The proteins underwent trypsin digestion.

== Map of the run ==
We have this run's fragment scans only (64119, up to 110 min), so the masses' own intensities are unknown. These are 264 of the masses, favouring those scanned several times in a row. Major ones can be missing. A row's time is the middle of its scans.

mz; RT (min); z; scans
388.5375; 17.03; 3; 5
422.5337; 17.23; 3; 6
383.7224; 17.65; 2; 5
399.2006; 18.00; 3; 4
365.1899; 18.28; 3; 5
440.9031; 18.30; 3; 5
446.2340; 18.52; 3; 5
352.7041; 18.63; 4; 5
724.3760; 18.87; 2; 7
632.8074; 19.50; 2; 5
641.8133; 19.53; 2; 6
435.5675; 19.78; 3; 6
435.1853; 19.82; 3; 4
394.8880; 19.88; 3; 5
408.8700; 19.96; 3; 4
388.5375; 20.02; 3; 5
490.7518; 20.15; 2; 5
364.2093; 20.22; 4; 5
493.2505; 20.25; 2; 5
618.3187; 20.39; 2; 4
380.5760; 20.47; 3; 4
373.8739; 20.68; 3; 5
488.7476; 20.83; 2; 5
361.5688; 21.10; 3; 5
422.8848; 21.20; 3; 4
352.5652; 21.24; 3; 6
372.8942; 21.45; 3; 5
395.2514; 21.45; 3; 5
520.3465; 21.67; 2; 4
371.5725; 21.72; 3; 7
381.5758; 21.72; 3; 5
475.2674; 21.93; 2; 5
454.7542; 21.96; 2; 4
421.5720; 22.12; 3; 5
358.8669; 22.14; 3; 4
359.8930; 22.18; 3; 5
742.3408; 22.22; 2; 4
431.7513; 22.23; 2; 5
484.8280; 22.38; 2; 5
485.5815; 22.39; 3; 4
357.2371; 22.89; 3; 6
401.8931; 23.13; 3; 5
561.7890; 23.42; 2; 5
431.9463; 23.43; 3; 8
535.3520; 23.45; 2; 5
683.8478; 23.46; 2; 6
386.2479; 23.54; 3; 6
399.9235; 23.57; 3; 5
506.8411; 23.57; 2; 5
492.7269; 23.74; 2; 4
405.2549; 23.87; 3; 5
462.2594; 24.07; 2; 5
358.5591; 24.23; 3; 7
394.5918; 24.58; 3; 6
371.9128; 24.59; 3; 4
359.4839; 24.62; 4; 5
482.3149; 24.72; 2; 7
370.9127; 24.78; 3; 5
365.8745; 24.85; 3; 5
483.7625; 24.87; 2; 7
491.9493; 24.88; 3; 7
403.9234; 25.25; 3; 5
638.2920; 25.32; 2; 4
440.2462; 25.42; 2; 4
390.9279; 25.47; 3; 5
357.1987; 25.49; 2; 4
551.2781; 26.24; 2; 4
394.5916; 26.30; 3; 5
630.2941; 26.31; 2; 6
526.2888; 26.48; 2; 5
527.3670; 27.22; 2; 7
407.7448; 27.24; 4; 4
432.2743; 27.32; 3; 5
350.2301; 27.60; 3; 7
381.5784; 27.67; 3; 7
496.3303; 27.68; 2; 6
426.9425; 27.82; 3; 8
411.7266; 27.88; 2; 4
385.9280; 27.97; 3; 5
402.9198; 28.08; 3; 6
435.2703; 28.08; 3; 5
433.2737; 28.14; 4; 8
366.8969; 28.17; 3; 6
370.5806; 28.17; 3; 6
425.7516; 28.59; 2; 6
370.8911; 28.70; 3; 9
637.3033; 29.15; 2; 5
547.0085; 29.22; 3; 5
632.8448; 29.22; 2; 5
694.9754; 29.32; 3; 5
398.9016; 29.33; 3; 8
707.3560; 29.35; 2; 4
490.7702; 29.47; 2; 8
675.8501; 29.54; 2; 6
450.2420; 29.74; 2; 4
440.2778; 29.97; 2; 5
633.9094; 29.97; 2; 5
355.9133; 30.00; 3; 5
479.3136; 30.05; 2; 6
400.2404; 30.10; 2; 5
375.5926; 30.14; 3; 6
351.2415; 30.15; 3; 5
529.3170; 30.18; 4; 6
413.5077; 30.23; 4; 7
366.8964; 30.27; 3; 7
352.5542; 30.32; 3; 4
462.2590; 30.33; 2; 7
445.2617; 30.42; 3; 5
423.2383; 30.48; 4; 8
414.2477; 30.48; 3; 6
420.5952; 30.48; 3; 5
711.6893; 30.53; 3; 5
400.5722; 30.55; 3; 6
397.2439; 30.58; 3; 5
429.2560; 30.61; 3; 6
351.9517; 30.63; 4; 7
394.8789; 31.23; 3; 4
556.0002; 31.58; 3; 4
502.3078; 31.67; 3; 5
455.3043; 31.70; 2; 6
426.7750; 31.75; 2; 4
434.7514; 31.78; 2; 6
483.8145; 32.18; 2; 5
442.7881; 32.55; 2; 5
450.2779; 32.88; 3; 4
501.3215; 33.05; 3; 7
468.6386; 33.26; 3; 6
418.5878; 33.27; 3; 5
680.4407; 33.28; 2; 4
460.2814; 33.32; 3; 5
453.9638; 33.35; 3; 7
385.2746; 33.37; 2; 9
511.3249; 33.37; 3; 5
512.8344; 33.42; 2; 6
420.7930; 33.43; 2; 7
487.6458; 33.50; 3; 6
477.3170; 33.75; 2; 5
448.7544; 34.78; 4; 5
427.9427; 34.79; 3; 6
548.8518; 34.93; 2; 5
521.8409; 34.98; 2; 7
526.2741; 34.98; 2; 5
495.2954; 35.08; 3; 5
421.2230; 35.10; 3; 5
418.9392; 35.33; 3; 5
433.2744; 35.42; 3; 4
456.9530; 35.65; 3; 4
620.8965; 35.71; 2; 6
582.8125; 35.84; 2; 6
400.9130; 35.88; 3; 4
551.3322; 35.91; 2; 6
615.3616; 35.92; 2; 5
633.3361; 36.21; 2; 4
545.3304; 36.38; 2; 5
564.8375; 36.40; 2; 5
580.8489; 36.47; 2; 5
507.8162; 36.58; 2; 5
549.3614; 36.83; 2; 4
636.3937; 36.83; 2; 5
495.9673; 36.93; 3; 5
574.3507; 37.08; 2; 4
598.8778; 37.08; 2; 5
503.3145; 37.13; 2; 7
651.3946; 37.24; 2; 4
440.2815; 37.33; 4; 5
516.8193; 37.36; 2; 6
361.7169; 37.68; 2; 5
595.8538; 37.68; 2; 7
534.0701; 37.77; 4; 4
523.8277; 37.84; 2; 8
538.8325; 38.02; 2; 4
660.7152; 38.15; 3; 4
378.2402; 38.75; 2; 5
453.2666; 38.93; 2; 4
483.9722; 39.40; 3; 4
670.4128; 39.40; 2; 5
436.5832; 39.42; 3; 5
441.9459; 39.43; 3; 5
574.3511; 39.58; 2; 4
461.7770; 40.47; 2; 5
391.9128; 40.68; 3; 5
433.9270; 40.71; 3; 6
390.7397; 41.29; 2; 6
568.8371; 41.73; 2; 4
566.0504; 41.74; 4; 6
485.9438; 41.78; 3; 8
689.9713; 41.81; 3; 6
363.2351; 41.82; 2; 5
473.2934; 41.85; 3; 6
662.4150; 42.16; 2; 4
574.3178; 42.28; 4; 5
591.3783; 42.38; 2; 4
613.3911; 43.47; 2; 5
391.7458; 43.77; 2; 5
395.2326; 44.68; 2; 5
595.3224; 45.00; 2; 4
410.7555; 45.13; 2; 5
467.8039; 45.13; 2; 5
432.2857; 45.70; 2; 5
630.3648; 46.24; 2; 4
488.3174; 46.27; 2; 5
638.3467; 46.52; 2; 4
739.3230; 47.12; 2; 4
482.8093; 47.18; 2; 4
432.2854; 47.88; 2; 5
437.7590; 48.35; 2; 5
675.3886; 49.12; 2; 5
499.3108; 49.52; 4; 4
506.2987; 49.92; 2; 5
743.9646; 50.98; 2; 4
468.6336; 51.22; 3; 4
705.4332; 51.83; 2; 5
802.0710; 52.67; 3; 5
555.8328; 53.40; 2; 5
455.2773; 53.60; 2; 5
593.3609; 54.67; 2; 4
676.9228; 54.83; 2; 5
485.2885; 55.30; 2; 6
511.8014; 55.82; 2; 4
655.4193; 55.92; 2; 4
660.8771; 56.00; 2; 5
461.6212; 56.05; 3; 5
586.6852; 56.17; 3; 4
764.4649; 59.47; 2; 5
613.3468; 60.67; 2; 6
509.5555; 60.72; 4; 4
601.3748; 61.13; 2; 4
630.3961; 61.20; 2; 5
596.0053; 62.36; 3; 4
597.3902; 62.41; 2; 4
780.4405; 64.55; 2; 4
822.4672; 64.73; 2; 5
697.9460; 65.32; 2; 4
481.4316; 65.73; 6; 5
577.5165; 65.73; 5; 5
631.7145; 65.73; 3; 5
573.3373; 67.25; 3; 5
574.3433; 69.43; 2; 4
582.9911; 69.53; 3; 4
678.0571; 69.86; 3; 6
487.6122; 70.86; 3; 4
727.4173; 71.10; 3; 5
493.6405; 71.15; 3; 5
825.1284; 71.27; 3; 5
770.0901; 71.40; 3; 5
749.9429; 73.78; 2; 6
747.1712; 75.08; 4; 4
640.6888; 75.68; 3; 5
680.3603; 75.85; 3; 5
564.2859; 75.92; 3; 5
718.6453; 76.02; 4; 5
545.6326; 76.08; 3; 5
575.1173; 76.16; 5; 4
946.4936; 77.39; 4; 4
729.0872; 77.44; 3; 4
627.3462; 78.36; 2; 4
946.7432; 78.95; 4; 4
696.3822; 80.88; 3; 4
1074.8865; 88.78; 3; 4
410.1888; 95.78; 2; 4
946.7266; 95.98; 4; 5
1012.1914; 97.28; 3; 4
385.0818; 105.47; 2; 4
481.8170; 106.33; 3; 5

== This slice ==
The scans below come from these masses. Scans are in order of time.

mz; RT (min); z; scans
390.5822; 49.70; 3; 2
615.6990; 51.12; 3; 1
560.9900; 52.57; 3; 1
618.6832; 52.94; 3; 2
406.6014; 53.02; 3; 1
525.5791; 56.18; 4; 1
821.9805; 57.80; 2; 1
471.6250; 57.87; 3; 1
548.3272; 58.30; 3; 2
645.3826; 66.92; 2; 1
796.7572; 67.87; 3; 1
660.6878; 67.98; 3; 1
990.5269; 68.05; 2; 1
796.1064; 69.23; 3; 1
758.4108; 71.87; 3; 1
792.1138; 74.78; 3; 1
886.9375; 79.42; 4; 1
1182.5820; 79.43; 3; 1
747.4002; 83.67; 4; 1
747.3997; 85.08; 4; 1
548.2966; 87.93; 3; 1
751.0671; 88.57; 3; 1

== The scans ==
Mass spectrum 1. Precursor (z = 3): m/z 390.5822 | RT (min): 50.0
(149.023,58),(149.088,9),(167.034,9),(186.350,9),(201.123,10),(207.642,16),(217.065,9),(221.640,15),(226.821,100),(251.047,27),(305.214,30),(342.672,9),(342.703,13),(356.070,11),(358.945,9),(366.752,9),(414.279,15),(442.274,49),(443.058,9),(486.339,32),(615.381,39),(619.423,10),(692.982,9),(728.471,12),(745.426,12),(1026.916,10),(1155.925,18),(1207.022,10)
What each peak is: 221.640: b1++; 305.214: whole tag; 342.703: b3++; 414.279: a1; 442.274: b1; 486.339: y4; 615.381: y5; 728.471: y6
Peptide: (tmtpro)-HIEVIVR
Match confidence: tentative, 60%
Other possibilities: none found

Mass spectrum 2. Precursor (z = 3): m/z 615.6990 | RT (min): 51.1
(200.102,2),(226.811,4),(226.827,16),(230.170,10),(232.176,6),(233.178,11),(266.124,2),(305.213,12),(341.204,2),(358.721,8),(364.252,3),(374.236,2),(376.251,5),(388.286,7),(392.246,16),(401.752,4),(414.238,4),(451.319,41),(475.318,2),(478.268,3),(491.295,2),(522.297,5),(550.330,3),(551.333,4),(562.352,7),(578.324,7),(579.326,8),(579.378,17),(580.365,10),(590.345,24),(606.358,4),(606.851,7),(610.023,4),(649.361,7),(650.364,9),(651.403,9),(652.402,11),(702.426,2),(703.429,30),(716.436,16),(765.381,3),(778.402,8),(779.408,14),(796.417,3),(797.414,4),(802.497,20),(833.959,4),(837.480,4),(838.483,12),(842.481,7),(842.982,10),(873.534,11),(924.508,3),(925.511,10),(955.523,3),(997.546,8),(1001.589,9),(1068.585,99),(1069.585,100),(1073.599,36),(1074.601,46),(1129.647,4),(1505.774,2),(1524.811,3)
What each peak is: 305.213: whole tag; 358.721: y3++; 376.251: b1; 414.238: y4-NH3++; 451.319: y1; 475.318: b2; 478.268: y5-NH3++; 522.297: y6++; 562.352: a3; 579.378: y2; 590.345: b3; 610.023: p-NH3+++; 703.429: b4; 716.436: y3; 802.497: b5; 873.534: b6; 955.523: y5-NH3; 1001.589: b7; 1129.647: b8
Peptide: (tmtpro)-AVDLVAQQHQK(tmtpro)
Match confidence: confident, 99%
Other possibilities: none found

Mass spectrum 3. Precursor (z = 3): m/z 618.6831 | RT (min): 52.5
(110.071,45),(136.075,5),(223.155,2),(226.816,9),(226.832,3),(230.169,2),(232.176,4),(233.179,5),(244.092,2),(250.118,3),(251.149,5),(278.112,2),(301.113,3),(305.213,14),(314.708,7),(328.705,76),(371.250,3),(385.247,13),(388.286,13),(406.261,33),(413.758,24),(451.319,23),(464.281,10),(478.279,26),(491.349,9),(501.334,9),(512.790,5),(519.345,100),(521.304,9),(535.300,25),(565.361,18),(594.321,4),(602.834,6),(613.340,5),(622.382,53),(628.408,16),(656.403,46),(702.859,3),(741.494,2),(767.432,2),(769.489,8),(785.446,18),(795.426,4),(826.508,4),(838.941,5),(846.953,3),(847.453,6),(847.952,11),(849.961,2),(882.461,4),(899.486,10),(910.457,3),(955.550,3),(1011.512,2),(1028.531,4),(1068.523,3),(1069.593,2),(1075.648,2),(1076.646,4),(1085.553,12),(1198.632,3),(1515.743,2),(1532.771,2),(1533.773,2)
What each peak is: 110.071: H immonium; 136.075: Y immonium; 223.155: internal IH-CO; 244.092: internal EN; 250.118: internal NY-CO; 251.149: internal IH; 278.112: internal NY; 301.113: internal GEN; 305.213: whole tag; 328.705: b3++; 385.247: b4++; 406.261: b1; 413.758: b5++; 451.319: y1; 478.279: b6++; 491.349: a2; 501.334: b2-H2O; 519.345: b2; 535.300: b7++; 565.361: y2; 622.382: y3; 628.408: a3; 656.403: b3; 741.494: a4; 767.432: y4-H2O; 769.489: b4; 785.446: y4; 826.508: b5; 882.461: y5-NH3; 899.486: y5; 955.550: b6; 1011.512: y6-NH3; 1028.531: y6; 1068.523: y7-NH3; 1069.593: b7; 1085.553: y7; 1198.632: y8
Peptide: (tmtpro)-TIHLGENYGNK(tmtpro)
Match confidence: confident, 99%
Other possibilities: none found

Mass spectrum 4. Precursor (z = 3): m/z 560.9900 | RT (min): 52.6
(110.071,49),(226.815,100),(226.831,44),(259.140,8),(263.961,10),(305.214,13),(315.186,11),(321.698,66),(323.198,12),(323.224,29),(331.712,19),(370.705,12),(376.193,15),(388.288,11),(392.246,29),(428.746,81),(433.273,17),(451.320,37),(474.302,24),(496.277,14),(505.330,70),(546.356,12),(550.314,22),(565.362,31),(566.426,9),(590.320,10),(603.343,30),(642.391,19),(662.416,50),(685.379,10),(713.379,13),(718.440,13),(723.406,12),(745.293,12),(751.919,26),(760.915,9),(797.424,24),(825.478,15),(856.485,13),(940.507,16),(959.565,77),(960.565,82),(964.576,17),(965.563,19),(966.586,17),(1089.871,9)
What each peak is: 110.071: H immonium; 305.214: whole tag; 321.698: b3++; 323.198: y3-NH3++; 331.712: y3++; 392.246: b1; 428.746: b5++; 451.320: y1; 505.330: b2; 565.362: y2; 642.391: b3; 662.416: y3; 825.478: y4; 856.485: b5; 940.507: y5
Peptide: (tmtpro)-SLHVDYPNK(tmtpro)
Match confidence: confident, 99%
Other possibilities: none found

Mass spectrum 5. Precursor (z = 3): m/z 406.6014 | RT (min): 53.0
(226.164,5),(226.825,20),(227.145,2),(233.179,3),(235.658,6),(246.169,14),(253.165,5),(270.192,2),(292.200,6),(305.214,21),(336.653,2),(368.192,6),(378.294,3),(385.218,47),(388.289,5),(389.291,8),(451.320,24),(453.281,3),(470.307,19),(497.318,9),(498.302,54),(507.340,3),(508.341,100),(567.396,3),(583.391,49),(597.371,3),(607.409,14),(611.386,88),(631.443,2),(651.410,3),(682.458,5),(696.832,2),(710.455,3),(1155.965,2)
What each peak is: 226.164: y1++; 253.165: b2-NH3; 270.192: b2; 305.214: whole tag; 368.192: b3-NH3; 385.218: b3; 451.320: y1; 470.307: a4; 498.302: b4; 508.341: y2; 583.391: a5; 607.409: y3; 611.386: b5; 682.458: a6; 710.455: b6
Peptide: LRDILVGK(tmtpro)
Match confidence: confident, 99%
Other possibilities: none found

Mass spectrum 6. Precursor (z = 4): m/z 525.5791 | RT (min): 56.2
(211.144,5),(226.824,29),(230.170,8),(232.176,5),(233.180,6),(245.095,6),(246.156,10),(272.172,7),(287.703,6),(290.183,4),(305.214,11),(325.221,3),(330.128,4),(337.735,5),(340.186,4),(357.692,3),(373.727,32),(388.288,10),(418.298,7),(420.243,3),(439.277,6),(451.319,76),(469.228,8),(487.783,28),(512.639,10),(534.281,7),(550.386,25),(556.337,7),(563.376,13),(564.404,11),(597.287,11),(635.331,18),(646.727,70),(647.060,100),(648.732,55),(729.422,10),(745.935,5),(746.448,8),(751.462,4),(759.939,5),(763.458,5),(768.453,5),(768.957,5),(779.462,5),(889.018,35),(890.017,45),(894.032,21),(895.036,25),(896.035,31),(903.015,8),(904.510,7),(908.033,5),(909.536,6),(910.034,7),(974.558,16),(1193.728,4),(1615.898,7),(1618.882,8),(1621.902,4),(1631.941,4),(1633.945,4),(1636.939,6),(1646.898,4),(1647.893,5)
What each peak is: 287.703: b2++; 305.214: whole tag; 373.727: b4++; 418.298: b1; 451.319: y1; 487.783: b6++; 512.639: b8+++; 563.376: y4++; 564.404: y2; 729.422: b4-NH3; 746.448: b4; 759.939: b8-NH3++; 763.458: y8++; 768.453: b8++; 768.957: b8++ isotope; 974.558: b6
Peptide: (tmtpro)-LRGDLDK(tmtpro)EIK(tmtpro)
Match confidence: confident, 99%
Other possibilities: none found

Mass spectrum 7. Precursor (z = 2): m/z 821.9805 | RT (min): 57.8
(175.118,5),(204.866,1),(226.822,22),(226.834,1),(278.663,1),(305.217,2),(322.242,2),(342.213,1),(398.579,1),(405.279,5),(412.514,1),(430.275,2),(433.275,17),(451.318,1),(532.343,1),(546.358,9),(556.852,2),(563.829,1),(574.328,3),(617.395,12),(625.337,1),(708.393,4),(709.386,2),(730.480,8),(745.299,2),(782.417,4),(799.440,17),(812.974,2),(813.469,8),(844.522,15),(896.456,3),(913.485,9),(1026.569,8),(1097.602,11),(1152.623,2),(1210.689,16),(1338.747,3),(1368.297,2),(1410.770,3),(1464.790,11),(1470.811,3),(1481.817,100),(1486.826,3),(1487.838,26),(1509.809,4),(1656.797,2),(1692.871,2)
What each peak is: 175.118: y1; 278.663: y6-H2O++; 305.217: whole tag; 342.213: y3-NH3; 405.279: a1; 430.275: y4; 433.275: b1; 546.358: b2; 574.328: y6; 617.395: b3; 730.480: b4; 782.417: y8-NH3; 799.440: y8; 812.974: p-H2O++; 813.469: p-NH3++; 844.522: b5; 896.456: y9-NH3; 913.485: y9; 1026.569: y10; 1097.602: y11; 1210.689: y12; 1338.747: b11-NH3
Peptide: (tmtpro)-QLALNPQGSAAIR
Match confidence: confident, 99%
Other possibilities: none found

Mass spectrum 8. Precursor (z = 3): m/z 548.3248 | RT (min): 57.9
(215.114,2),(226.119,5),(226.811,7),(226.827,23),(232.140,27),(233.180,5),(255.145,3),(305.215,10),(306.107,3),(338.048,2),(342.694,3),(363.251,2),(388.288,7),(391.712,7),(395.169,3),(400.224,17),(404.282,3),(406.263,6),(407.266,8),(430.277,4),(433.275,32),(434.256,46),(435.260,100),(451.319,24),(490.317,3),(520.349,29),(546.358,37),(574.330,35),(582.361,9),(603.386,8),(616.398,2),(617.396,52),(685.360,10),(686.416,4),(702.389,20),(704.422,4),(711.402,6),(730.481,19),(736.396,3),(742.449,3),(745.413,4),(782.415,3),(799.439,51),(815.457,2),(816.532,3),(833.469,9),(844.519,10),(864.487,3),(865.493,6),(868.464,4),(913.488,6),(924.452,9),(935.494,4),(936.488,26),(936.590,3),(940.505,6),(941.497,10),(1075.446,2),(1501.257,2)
Same neutral mass as scan 7, in a different charge state and at about the same time. Shared peaks include that scan's b2, b3, b4, b5, y4, y6, y8 and y9.
What each peak is: 226.119: internal PQ; 305.215: whole tag; 342.694: y7-H2O++; 391.712: y8-NH3++; 400.224: y8++; 430.277: y4; 433.275: b1; 546.358: b2; 574.330: y6; 617.396: b3; 685.360: y7-NH3; 702.389: y7; 730.481: b4; 782.415: y8-NH3; 799.439: y8; 816.532: a5; 844.519: b5; 913.488: y9
Peptide: (tmtpro)-QLALNPQGSAAIR
Match confidence: confident, 99%
Other possibilities: none found

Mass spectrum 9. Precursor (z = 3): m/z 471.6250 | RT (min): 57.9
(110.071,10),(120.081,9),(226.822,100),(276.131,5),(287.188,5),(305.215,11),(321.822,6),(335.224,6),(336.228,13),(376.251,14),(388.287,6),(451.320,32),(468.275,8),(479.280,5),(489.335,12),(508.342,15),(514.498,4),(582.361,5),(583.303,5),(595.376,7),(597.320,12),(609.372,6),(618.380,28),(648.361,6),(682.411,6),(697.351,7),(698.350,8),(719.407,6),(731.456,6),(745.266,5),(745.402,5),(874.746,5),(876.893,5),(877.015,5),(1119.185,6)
What each peak is: 305.215: whole tag; 376.251: b1; 451.320: y1; 489.335: b2; 508.342: y2; 595.376: y3; 618.380: b3; 682.411: y4; 731.456: b4
Peptide: (tmtpro)-ALELSSGK(tmtpro)
Match confidence: confident, 99%
Other possibilities: none found

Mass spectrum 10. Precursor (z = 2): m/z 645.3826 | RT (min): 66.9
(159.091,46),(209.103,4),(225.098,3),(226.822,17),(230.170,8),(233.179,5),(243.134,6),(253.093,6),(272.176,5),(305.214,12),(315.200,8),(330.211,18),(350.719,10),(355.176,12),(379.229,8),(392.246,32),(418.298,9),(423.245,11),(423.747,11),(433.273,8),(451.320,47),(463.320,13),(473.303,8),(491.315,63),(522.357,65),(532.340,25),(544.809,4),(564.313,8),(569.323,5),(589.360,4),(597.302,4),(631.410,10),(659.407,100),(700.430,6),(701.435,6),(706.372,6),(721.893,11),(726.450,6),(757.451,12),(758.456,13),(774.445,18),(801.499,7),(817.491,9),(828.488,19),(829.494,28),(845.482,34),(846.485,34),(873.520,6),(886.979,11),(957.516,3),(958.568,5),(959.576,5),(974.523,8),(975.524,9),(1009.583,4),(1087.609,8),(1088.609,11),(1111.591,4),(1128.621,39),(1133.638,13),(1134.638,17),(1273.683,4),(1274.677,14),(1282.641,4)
What each peak is: 305.214: whole tag; 315.200: y5++; 433.273: b1; 564.313: b2; 726.450: y6; 774.445: b4; 873.520: b5
Peptide: (tmtpro)-QMPLVLER
Match confidence: fairly confident, 90%
Other possibilities: none found
Another precursor seems to contribute: (tmtpro)-SVPAWLEADHAK(tmtpro)/3 at m/z 644.70, with 451.320: y1; 491.315: b2; 522.357: y2; 659.407: b4; 845.482: b5; 958.568: b6; 974.523: y6; 1087.609: b7; 1273.683: y8

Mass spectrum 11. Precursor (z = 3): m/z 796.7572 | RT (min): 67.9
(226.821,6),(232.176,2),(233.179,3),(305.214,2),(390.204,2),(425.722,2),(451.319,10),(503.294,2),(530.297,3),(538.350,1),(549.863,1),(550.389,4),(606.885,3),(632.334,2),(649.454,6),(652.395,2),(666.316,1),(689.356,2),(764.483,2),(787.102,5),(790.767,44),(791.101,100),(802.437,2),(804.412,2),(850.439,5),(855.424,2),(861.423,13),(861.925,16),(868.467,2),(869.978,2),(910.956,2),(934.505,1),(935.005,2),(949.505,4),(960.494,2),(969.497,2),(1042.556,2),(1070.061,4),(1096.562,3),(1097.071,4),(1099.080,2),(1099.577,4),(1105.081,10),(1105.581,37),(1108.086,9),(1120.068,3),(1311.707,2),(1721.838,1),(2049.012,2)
What each peak is: 305.214: whole tag; 451.319: y1; 538.350: y2; 652.395: y3; 666.316: b3; 850.439: b5; 868.467: y5; 949.505: b6
Peptide: (tmtpro)-NC(cam)SLAVLNSGSLTDNSK(tmtpro)
Match confidence: fairly confident, 90%
Other possibilities: none found

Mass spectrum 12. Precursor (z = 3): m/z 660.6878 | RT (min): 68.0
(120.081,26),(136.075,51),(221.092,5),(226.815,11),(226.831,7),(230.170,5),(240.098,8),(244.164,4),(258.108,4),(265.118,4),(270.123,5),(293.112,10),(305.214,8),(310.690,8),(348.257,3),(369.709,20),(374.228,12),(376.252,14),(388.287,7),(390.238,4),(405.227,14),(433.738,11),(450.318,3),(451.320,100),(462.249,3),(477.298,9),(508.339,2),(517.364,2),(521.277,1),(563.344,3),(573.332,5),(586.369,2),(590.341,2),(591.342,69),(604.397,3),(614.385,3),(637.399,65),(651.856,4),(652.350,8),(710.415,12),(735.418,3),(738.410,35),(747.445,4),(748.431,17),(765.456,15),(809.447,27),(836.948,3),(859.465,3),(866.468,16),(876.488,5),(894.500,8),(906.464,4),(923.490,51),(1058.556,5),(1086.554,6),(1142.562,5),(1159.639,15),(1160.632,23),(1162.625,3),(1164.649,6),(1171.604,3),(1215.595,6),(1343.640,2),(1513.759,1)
What each peak is: 120.081: F immonium; 136.075: Y immonium; 221.092: internal GY; 240.098: internal EQ-H2O; 258.108: internal EQ; 265.118: internal YE-CO; 293.112: internal YE; 305.214: whole tag; 310.690: y2-NH3++; 348.257: a1; 376.252: b1; 451.320: y1; 477.298: b2; 563.344: a3; 573.332: b3-H2O; 591.342: b3; 637.399: y2; 710.415: a4; 738.410: b4; 747.445: y3-H2O; 748.431: y3-NH3; 765.456: y3; 809.447: b5; 866.468: b6; 876.488: y4-H2O; 894.500: y4; 906.464: b7-NH3; 923.490: b7; 1058.556: a8; 1086.554: b8; 1171.604: y7; 1215.595: b9
Peptide: (tmtpro)-ATNFAGGYEQWK(tmtpro)
Match confidence: confident, 99%
Other possibilities: none found

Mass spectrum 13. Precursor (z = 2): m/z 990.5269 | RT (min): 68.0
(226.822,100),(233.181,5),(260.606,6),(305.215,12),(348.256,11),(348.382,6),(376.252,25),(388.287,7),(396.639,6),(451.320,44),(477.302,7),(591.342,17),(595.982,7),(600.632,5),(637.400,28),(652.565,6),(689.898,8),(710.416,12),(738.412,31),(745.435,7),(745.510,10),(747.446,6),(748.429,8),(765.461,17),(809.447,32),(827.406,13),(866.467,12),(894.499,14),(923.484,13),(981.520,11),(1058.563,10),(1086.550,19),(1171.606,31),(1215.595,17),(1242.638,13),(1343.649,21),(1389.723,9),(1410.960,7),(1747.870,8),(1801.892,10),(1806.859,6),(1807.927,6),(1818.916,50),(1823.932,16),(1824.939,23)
Same neutral mass as scan 12, at another charge and at about the same time. Shared peaks include scan 12's b7, b8, b9, y1, y2, y3, y4 and y7.
What each peak is: 305.215: whole tag; 348.256: a1; 376.252: b1; 451.320: y1; 477.302: b2; 591.342: b3; 637.400: y2; 710.416: a4; 738.412: b4; 747.446: y3-H2O; 748.429: y3-NH3; 765.461: y3; 809.447: b5; 866.467: b6; 894.499: y4; 923.484: b7; 981.520: p-H2O++; 1058.563: a8; 1086.550: b8; 1171.606: y7; 1215.595: b9; 1242.638: y8; 1343.649: b10; 1389.723: y9
Peptide: (tmtpro)-ATNFAGGYEQWK(tmtpro)
Match confidence: confident, 99%
Other possibilities: none found

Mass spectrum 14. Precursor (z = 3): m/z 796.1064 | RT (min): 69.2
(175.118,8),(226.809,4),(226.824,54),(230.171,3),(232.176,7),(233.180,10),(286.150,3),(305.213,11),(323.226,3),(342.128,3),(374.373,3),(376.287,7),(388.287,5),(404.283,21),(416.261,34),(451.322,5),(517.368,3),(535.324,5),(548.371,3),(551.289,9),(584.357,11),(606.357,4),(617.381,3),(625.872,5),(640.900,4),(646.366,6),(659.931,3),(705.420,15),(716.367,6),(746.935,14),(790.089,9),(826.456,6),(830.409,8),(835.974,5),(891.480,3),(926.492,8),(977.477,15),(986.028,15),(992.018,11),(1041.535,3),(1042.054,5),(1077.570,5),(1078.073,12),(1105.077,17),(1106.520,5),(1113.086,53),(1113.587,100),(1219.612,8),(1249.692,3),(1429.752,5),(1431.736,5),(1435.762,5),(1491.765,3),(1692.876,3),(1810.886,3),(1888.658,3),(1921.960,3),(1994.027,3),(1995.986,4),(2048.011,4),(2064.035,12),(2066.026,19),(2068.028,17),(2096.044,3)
What each peak is: 175.118: y1; 286.150: y2-NH3; 305.213: whole tag; 376.287: a1; 404.283: b1; 416.261: y3; 535.324: b2; 584.357: b5++; 606.357: b3; 640.900: b6++; 705.420: b7++; 716.367: y6; 826.456: y11++; 830.409: y7; 835.974: b9++; 926.492: y13++; 977.477: y8; 986.028: b12++; 992.018: y14++; 1106.520: y9; 1219.612: y10
Peptide: (tmtpro)-VMAEK(tmtpro)LEFNGQDLQR
Match confidence: confident, 99%
Other possibilities: none found

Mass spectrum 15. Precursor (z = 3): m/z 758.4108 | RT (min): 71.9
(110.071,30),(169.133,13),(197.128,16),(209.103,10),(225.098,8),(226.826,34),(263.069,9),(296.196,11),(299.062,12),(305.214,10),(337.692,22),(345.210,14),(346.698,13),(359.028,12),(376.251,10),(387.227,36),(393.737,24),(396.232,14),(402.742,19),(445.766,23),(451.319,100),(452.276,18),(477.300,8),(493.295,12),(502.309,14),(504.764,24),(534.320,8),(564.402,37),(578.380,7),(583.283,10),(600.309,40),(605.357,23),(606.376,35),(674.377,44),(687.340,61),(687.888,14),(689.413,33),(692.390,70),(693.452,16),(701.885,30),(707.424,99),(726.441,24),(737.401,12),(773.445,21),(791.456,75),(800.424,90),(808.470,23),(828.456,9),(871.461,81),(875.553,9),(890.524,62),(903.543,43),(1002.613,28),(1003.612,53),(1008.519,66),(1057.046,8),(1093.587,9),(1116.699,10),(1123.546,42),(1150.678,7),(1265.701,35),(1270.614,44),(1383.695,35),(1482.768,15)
What each peak is: 110.071: H immonium; 209.103: internal HA; 305.214: whole tag; 376.251: b1; 477.300: b2; 504.764: y9++; 534.320: b3; 583.283: y5-NH3; 600.309: y5; 605.357: b4; 674.377: b5-H2O; 687.340: y6; 692.390: b5; 701.885: b11++; 737.401: b12++; 773.445: b6-H2O; 791.456: b6; 800.424: y7; 828.456: b14-H2O++; 871.461: y8; 890.524: b7; 1003.612: b8; 1008.519: y9; 1123.546: y10; 1150.678: b9; 1265.701: b10; 1270.614: y11; 1383.695: y12; 1482.768: y13
Peptide: (tmtpro)-ATGASVVLFDHALSPAQER
Match confidence: confident, 99%
Other possibilities: none found
Another precursor seems to contribute: (tmtpro)-STLTPVVISNM(ox)DEIK(tmtpro)/3 at m/z 757.76, with 451.319: y1; 493.295: b2; 564.402: y2; 606.376: b3; 707.424: b4; 808.470: y4; 903.543: b6; 1002.613: b7

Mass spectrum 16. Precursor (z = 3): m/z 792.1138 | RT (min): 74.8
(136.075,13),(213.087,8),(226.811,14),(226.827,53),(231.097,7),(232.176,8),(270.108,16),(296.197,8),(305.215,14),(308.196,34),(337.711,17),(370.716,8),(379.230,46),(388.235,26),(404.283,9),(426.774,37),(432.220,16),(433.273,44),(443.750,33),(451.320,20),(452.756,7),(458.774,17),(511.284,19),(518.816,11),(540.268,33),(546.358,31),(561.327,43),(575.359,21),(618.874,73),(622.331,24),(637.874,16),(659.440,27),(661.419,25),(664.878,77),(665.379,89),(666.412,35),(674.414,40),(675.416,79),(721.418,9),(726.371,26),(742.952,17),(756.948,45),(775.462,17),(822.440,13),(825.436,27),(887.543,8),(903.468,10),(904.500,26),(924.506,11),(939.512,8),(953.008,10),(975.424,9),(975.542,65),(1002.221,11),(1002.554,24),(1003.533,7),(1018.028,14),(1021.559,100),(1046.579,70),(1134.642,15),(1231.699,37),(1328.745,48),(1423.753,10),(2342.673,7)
What each peak is: 213.087: internal TE-H2O; 231.097: internal TE; 296.197: internal PVV; 305.215: whole tag; 308.196: internal PPL; 379.230: internal APPL; 433.273: b1; 511.284: y9++; 540.268: y4; 561.327: b2; 664.878: y12++; 665.379: y12++ isotope; 674.414: b3; 726.371: y6; 775.462: b4; 825.436: y7; 904.500: b5; 924.506: y8; 975.542: b6; 1021.559: y9; 1046.579: b7; 1134.642: y10; 1231.699: y11; 1328.745: y12
Peptide: (tmtpro)-QQLTEAAPPLPVVSVPHMR
Match confidence: confident, 99%
Other possibilities: none found

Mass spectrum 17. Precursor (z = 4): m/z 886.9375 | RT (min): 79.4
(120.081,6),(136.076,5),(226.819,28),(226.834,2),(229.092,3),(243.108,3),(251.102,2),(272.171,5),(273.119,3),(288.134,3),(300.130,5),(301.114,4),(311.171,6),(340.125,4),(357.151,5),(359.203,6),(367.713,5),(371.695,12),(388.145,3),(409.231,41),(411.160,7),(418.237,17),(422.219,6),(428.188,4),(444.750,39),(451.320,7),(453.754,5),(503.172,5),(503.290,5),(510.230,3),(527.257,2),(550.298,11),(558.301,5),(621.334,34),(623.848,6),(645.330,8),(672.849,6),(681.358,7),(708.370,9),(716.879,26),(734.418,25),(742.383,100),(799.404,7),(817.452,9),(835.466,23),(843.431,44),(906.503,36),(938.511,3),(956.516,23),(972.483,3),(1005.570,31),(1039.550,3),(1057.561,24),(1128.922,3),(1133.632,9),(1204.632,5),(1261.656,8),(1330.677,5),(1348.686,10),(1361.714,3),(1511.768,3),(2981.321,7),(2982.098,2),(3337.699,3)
What each peak is: 120.081: F immonium; 136.076: Y immonium; 229.092: internal NN; 243.108: internal QN; 251.102: internal YS; 272.171: y2; 273.119: internal SGQ; 300.130: internal NNA; 301.114: internal GQD; 357.151: internal QNN; 359.203: y3; 371.695: y7++; 388.145: internal DSGQ; 422.219: y8++; 428.188: internal QNNA; 550.298: b2; 558.301: y5; 621.334: b3; 645.330: y6; 734.418: b4; 742.383: y7; 817.452: b5-H2O; 835.466: b5; 843.431: y8; 906.503: b6; 938.511: y9-H2O; 956.516: y9; 1005.570: b7; 1039.550: y10-H2O; 1057.561: y10; 1133.632: b8; 1204.632: y11; 1261.656: y12; 1330.677: y13-H2O; 1348.686: y13; 1361.714: b10
Peptide: (tmtpro)-MNALTAVQNNAVDSGQDYSGFTLTPSAQSPR
Match confidence: confident, 99%
Other possibilities: none found

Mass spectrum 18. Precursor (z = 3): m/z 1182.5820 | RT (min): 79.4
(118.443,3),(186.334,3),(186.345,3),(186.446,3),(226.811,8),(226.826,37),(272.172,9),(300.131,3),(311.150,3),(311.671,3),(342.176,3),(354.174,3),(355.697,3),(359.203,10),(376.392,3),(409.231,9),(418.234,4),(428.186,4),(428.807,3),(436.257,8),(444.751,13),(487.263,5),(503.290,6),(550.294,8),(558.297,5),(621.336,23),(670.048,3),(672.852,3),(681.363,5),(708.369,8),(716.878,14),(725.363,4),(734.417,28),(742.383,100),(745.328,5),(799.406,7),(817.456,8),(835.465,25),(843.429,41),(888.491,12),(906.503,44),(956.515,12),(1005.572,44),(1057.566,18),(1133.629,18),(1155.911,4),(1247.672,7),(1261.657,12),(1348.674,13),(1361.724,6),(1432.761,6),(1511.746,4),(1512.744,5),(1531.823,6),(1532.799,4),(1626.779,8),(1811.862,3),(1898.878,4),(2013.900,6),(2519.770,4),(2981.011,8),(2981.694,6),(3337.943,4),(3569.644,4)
What each peak is: 272.172: y2; 300.131: internal NNA; 342.176: y3-NH3; 359.203: y3; 428.186: internal QNNA; 436.257: b1; 487.263: y4; 550.294: b2; 558.297: y5; 621.336: b3; 725.363: y7-NH3; 734.417: b4; 742.383: y7; 817.456: b5-H2O; 835.465: b5; 843.429: y8; 888.491: b6-H2O; 906.503: b6; 956.515: y9; 1005.572: b7; 1057.566: y10; 1133.629: b8; 1247.672: b9; 1261.657: y12; 1348.674: y13; 1361.724: b10; 1432.761: b11; 1511.746: y14; 1512.744: y14 isotope; 1531.823: b12; 1626.779: y15; 1811.862: y17; 1898.878: y18; 2013.900: y19
Peptide: (tmtpro)-MNALTAVQNNAVDSGQDYSGFTLTPSAQSPR via the M+1 peak
Match confidence: confident, 99%
Other possibilities: none found

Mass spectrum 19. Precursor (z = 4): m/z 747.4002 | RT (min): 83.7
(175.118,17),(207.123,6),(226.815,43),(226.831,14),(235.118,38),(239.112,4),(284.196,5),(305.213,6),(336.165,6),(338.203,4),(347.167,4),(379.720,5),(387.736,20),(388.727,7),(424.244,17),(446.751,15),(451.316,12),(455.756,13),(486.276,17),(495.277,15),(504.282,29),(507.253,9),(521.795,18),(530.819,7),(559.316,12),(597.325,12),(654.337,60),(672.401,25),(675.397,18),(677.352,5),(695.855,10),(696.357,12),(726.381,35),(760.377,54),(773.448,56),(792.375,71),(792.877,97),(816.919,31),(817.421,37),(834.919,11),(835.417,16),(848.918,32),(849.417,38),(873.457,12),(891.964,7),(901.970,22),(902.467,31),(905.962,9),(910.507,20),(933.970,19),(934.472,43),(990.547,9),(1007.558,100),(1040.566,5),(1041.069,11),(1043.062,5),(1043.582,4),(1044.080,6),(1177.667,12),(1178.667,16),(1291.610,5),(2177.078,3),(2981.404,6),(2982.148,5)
What each peak is: 175.118: y1; 284.196: internal LIG; 305.213: whole tag; 336.165: internal PHT; 347.167: y3; 446.751: y8-H2O++; 455.756: y8++; 495.277: y9-H2O++; 504.282: y9++; 559.316: y5; 654.337: b9++; 672.401: y6; 773.448: y7; 792.375: b11++; 792.877: b11++ isotope; 848.918: b12++; 849.417: b12++ isotope; 910.507: y8; 933.970: b14++; 1007.558: y9; 1177.667: y11; 1178.667: y11 isotope
Peptide: (tmtpro)-ERPGVMFADM(ox)ELIGIPHTIVLGDR
Match confidence: fairly confident, 95%
Other possibilities: none found

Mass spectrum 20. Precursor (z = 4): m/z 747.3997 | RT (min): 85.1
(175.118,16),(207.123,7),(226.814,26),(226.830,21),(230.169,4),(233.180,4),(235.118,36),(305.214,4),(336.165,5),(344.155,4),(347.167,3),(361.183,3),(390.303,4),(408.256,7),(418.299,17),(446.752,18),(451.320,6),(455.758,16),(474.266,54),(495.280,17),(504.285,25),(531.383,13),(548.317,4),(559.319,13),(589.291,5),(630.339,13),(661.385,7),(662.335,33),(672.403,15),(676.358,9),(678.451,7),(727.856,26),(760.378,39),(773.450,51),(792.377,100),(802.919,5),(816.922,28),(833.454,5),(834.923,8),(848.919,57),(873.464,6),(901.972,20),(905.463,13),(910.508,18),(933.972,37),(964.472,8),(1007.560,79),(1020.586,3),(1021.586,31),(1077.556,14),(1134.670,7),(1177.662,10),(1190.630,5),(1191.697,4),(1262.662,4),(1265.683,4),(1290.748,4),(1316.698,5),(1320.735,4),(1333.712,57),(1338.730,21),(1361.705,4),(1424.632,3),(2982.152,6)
Same precursor as scan 19. A modification may sit on another residue here, which would move the fragments between the two sites. Recurring here: scan 19's y5, y6, y7, y8, y8++, y9, y9++ and y11.
What each peak is: 175.118: y1; 207.123: internal PH-CO; 235.118: internal PH; 305.214: whole tag; 336.165: internal PHT; 347.167: y3; 446.752: y8-H2O++; 455.758: y8++; 495.280: y9-H2O++; 504.285: y9++; 548.317: internal PHTIV; 559.319: y5; 662.335: b9++; 672.403: y6; 727.856: b10++; 773.450: y7; 792.377: b11++; 848.919: b12++; 905.463: b13++; 910.508: y8; 933.972: b14++; 1007.560: y9; 1177.662: y11; 1190.630: b8-H2O; 1290.748: y12
Peptide: (tmtpro)-ERPGVM(ox)FADMELIGIPHTIVLGDR
Match confidence: confident, 98%
Other possibilities: none found
Another precursor seems to contribute: (tmtpro)-LLFVEDIGER/2 at m/z 747.93, with 361.183: y3; 474.266: y4; 531.383: b2; 589.291: y5; 678.451: b3; 964.472: y8; 1021.586: b6; 1077.556: y9; 1134.670: b7; 1191.697: b8; 1320.735: b9

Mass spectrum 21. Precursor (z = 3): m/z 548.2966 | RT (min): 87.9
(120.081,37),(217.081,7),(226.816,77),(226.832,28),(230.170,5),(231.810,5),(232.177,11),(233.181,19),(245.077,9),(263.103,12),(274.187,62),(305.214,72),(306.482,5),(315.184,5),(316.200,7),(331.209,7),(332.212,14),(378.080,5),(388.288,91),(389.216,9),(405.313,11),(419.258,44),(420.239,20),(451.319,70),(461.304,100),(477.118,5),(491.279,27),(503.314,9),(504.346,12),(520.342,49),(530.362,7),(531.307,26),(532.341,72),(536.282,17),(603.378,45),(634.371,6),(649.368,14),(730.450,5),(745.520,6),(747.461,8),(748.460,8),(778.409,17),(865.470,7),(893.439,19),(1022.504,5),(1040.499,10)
What each peak is: 120.081: F immonium; 274.187: y2; 305.214: whole tag; 389.216: y3; 419.258: b1; 504.346: a2; 532.341: b2; 536.282: y4; 603.378: b3; 649.368: y5; 778.409: y6; 865.470: b5; 893.439: y7; 1040.499: y8
Peptide: (tmtpro)-NLAFDELFDVR
Match confidence: confident, 99%
Other possibilities: none found

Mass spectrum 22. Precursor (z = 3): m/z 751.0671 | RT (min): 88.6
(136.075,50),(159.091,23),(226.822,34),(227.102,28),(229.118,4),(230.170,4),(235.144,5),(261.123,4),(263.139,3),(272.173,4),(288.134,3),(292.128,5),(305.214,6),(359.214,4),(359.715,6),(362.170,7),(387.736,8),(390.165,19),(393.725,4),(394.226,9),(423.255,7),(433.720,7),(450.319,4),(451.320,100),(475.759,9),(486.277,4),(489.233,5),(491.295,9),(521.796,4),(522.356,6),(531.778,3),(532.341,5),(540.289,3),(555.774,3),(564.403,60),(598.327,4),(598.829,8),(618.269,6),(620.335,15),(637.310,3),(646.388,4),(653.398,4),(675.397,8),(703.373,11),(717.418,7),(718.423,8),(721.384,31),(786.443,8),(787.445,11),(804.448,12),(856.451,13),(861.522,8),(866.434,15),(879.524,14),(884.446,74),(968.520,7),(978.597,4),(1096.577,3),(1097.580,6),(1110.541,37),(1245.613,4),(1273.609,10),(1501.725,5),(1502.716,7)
What each peak is: 136.075: Y immonium; 159.091: W immonium; 227.102: internal PE; 229.118: internal VE; 235.144: internal YV-CO; 261.123: internal YP; 263.139: internal YV; 305.214: whole tag; 362.170: internal TYP; 390.165: internal YPE; 451.320: y1; 489.233: internal PEYV; 491.295: b1; 564.403: y2; 620.335: b2; 703.373: b3-H2O; 721.384: b3; 856.451: a4; 861.522: y4-H2O; 866.434: b4-H2O; 879.524: y4; 884.446: b4; 978.597: y5; 1110.541: b6; 1245.613: a7; 1273.609: b7; 1501.725: b9; 1502.716: b9 isotope
Peptide: (tmtpro)-WETYPEYVEWLK(tmtpro)
Match confidence: confident, 99%
Other possibilities: none found

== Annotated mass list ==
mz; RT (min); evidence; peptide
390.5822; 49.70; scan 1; (tmtpro)-HIEVIVR (uncertain)
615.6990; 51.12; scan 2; (tmtpro)-AVDLVAQQHQK(tmtpro)
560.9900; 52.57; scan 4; (tmtpro)-SLHVDYPNK(tmtpro)
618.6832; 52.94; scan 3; (tmtpro)-TIHLGENYGNK(tmtpro)
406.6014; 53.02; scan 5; LRDILVGK(tmtpro)
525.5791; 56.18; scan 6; (tmtpro)-LRGDLDK(tmtpro)EIK(tmtpro)
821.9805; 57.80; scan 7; (tmtpro)-QLALNPQGSAAIR
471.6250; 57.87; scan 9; (tmtpro)-ALELSSGK(tmtpro)
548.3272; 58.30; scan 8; (tmtpro)-QLALNPQGSAAIR
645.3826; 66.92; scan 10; (tmtpro)-QMPLVLER
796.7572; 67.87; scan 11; (tmtpro)-NC(cam)SLAVLNSGSLTDNSK(tmtpro)
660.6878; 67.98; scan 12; (tmtpro)-ATNFAGGYEQWK(tmtpro)
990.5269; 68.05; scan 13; (tmtpro)-ATNFAGGYEQWK(tmtpro)
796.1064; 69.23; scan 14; (tmtpro)-VMAEK(tmtpro)LEFNGQDLQR
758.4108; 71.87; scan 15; (tmtpro)-ATGASVVLFDHALSPAQER
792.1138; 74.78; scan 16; (tmtpro)-QQLTEAAPPLPVVSVPHMR
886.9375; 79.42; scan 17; (tmtpro)-MNALTAVQNNAVDSGQDYSGFTLTPSAQSPR
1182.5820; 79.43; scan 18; (tmtpro)-MNALTAVQNNAVDSGQDYSGFTLTPSAQSPR via the M+1 peak
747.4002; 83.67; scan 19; (tmtpro)-ERPGVMFADM(ox)ELIGIPHTIVLGDR
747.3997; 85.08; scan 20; (tmtpro)-ERPGVM(ox)FADMELIGIPHTIVLGDR
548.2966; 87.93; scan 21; (tmtpro)-NLAFDELFDVR
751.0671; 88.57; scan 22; (tmtpro)-WETYPEYVEWLK(tmtpro)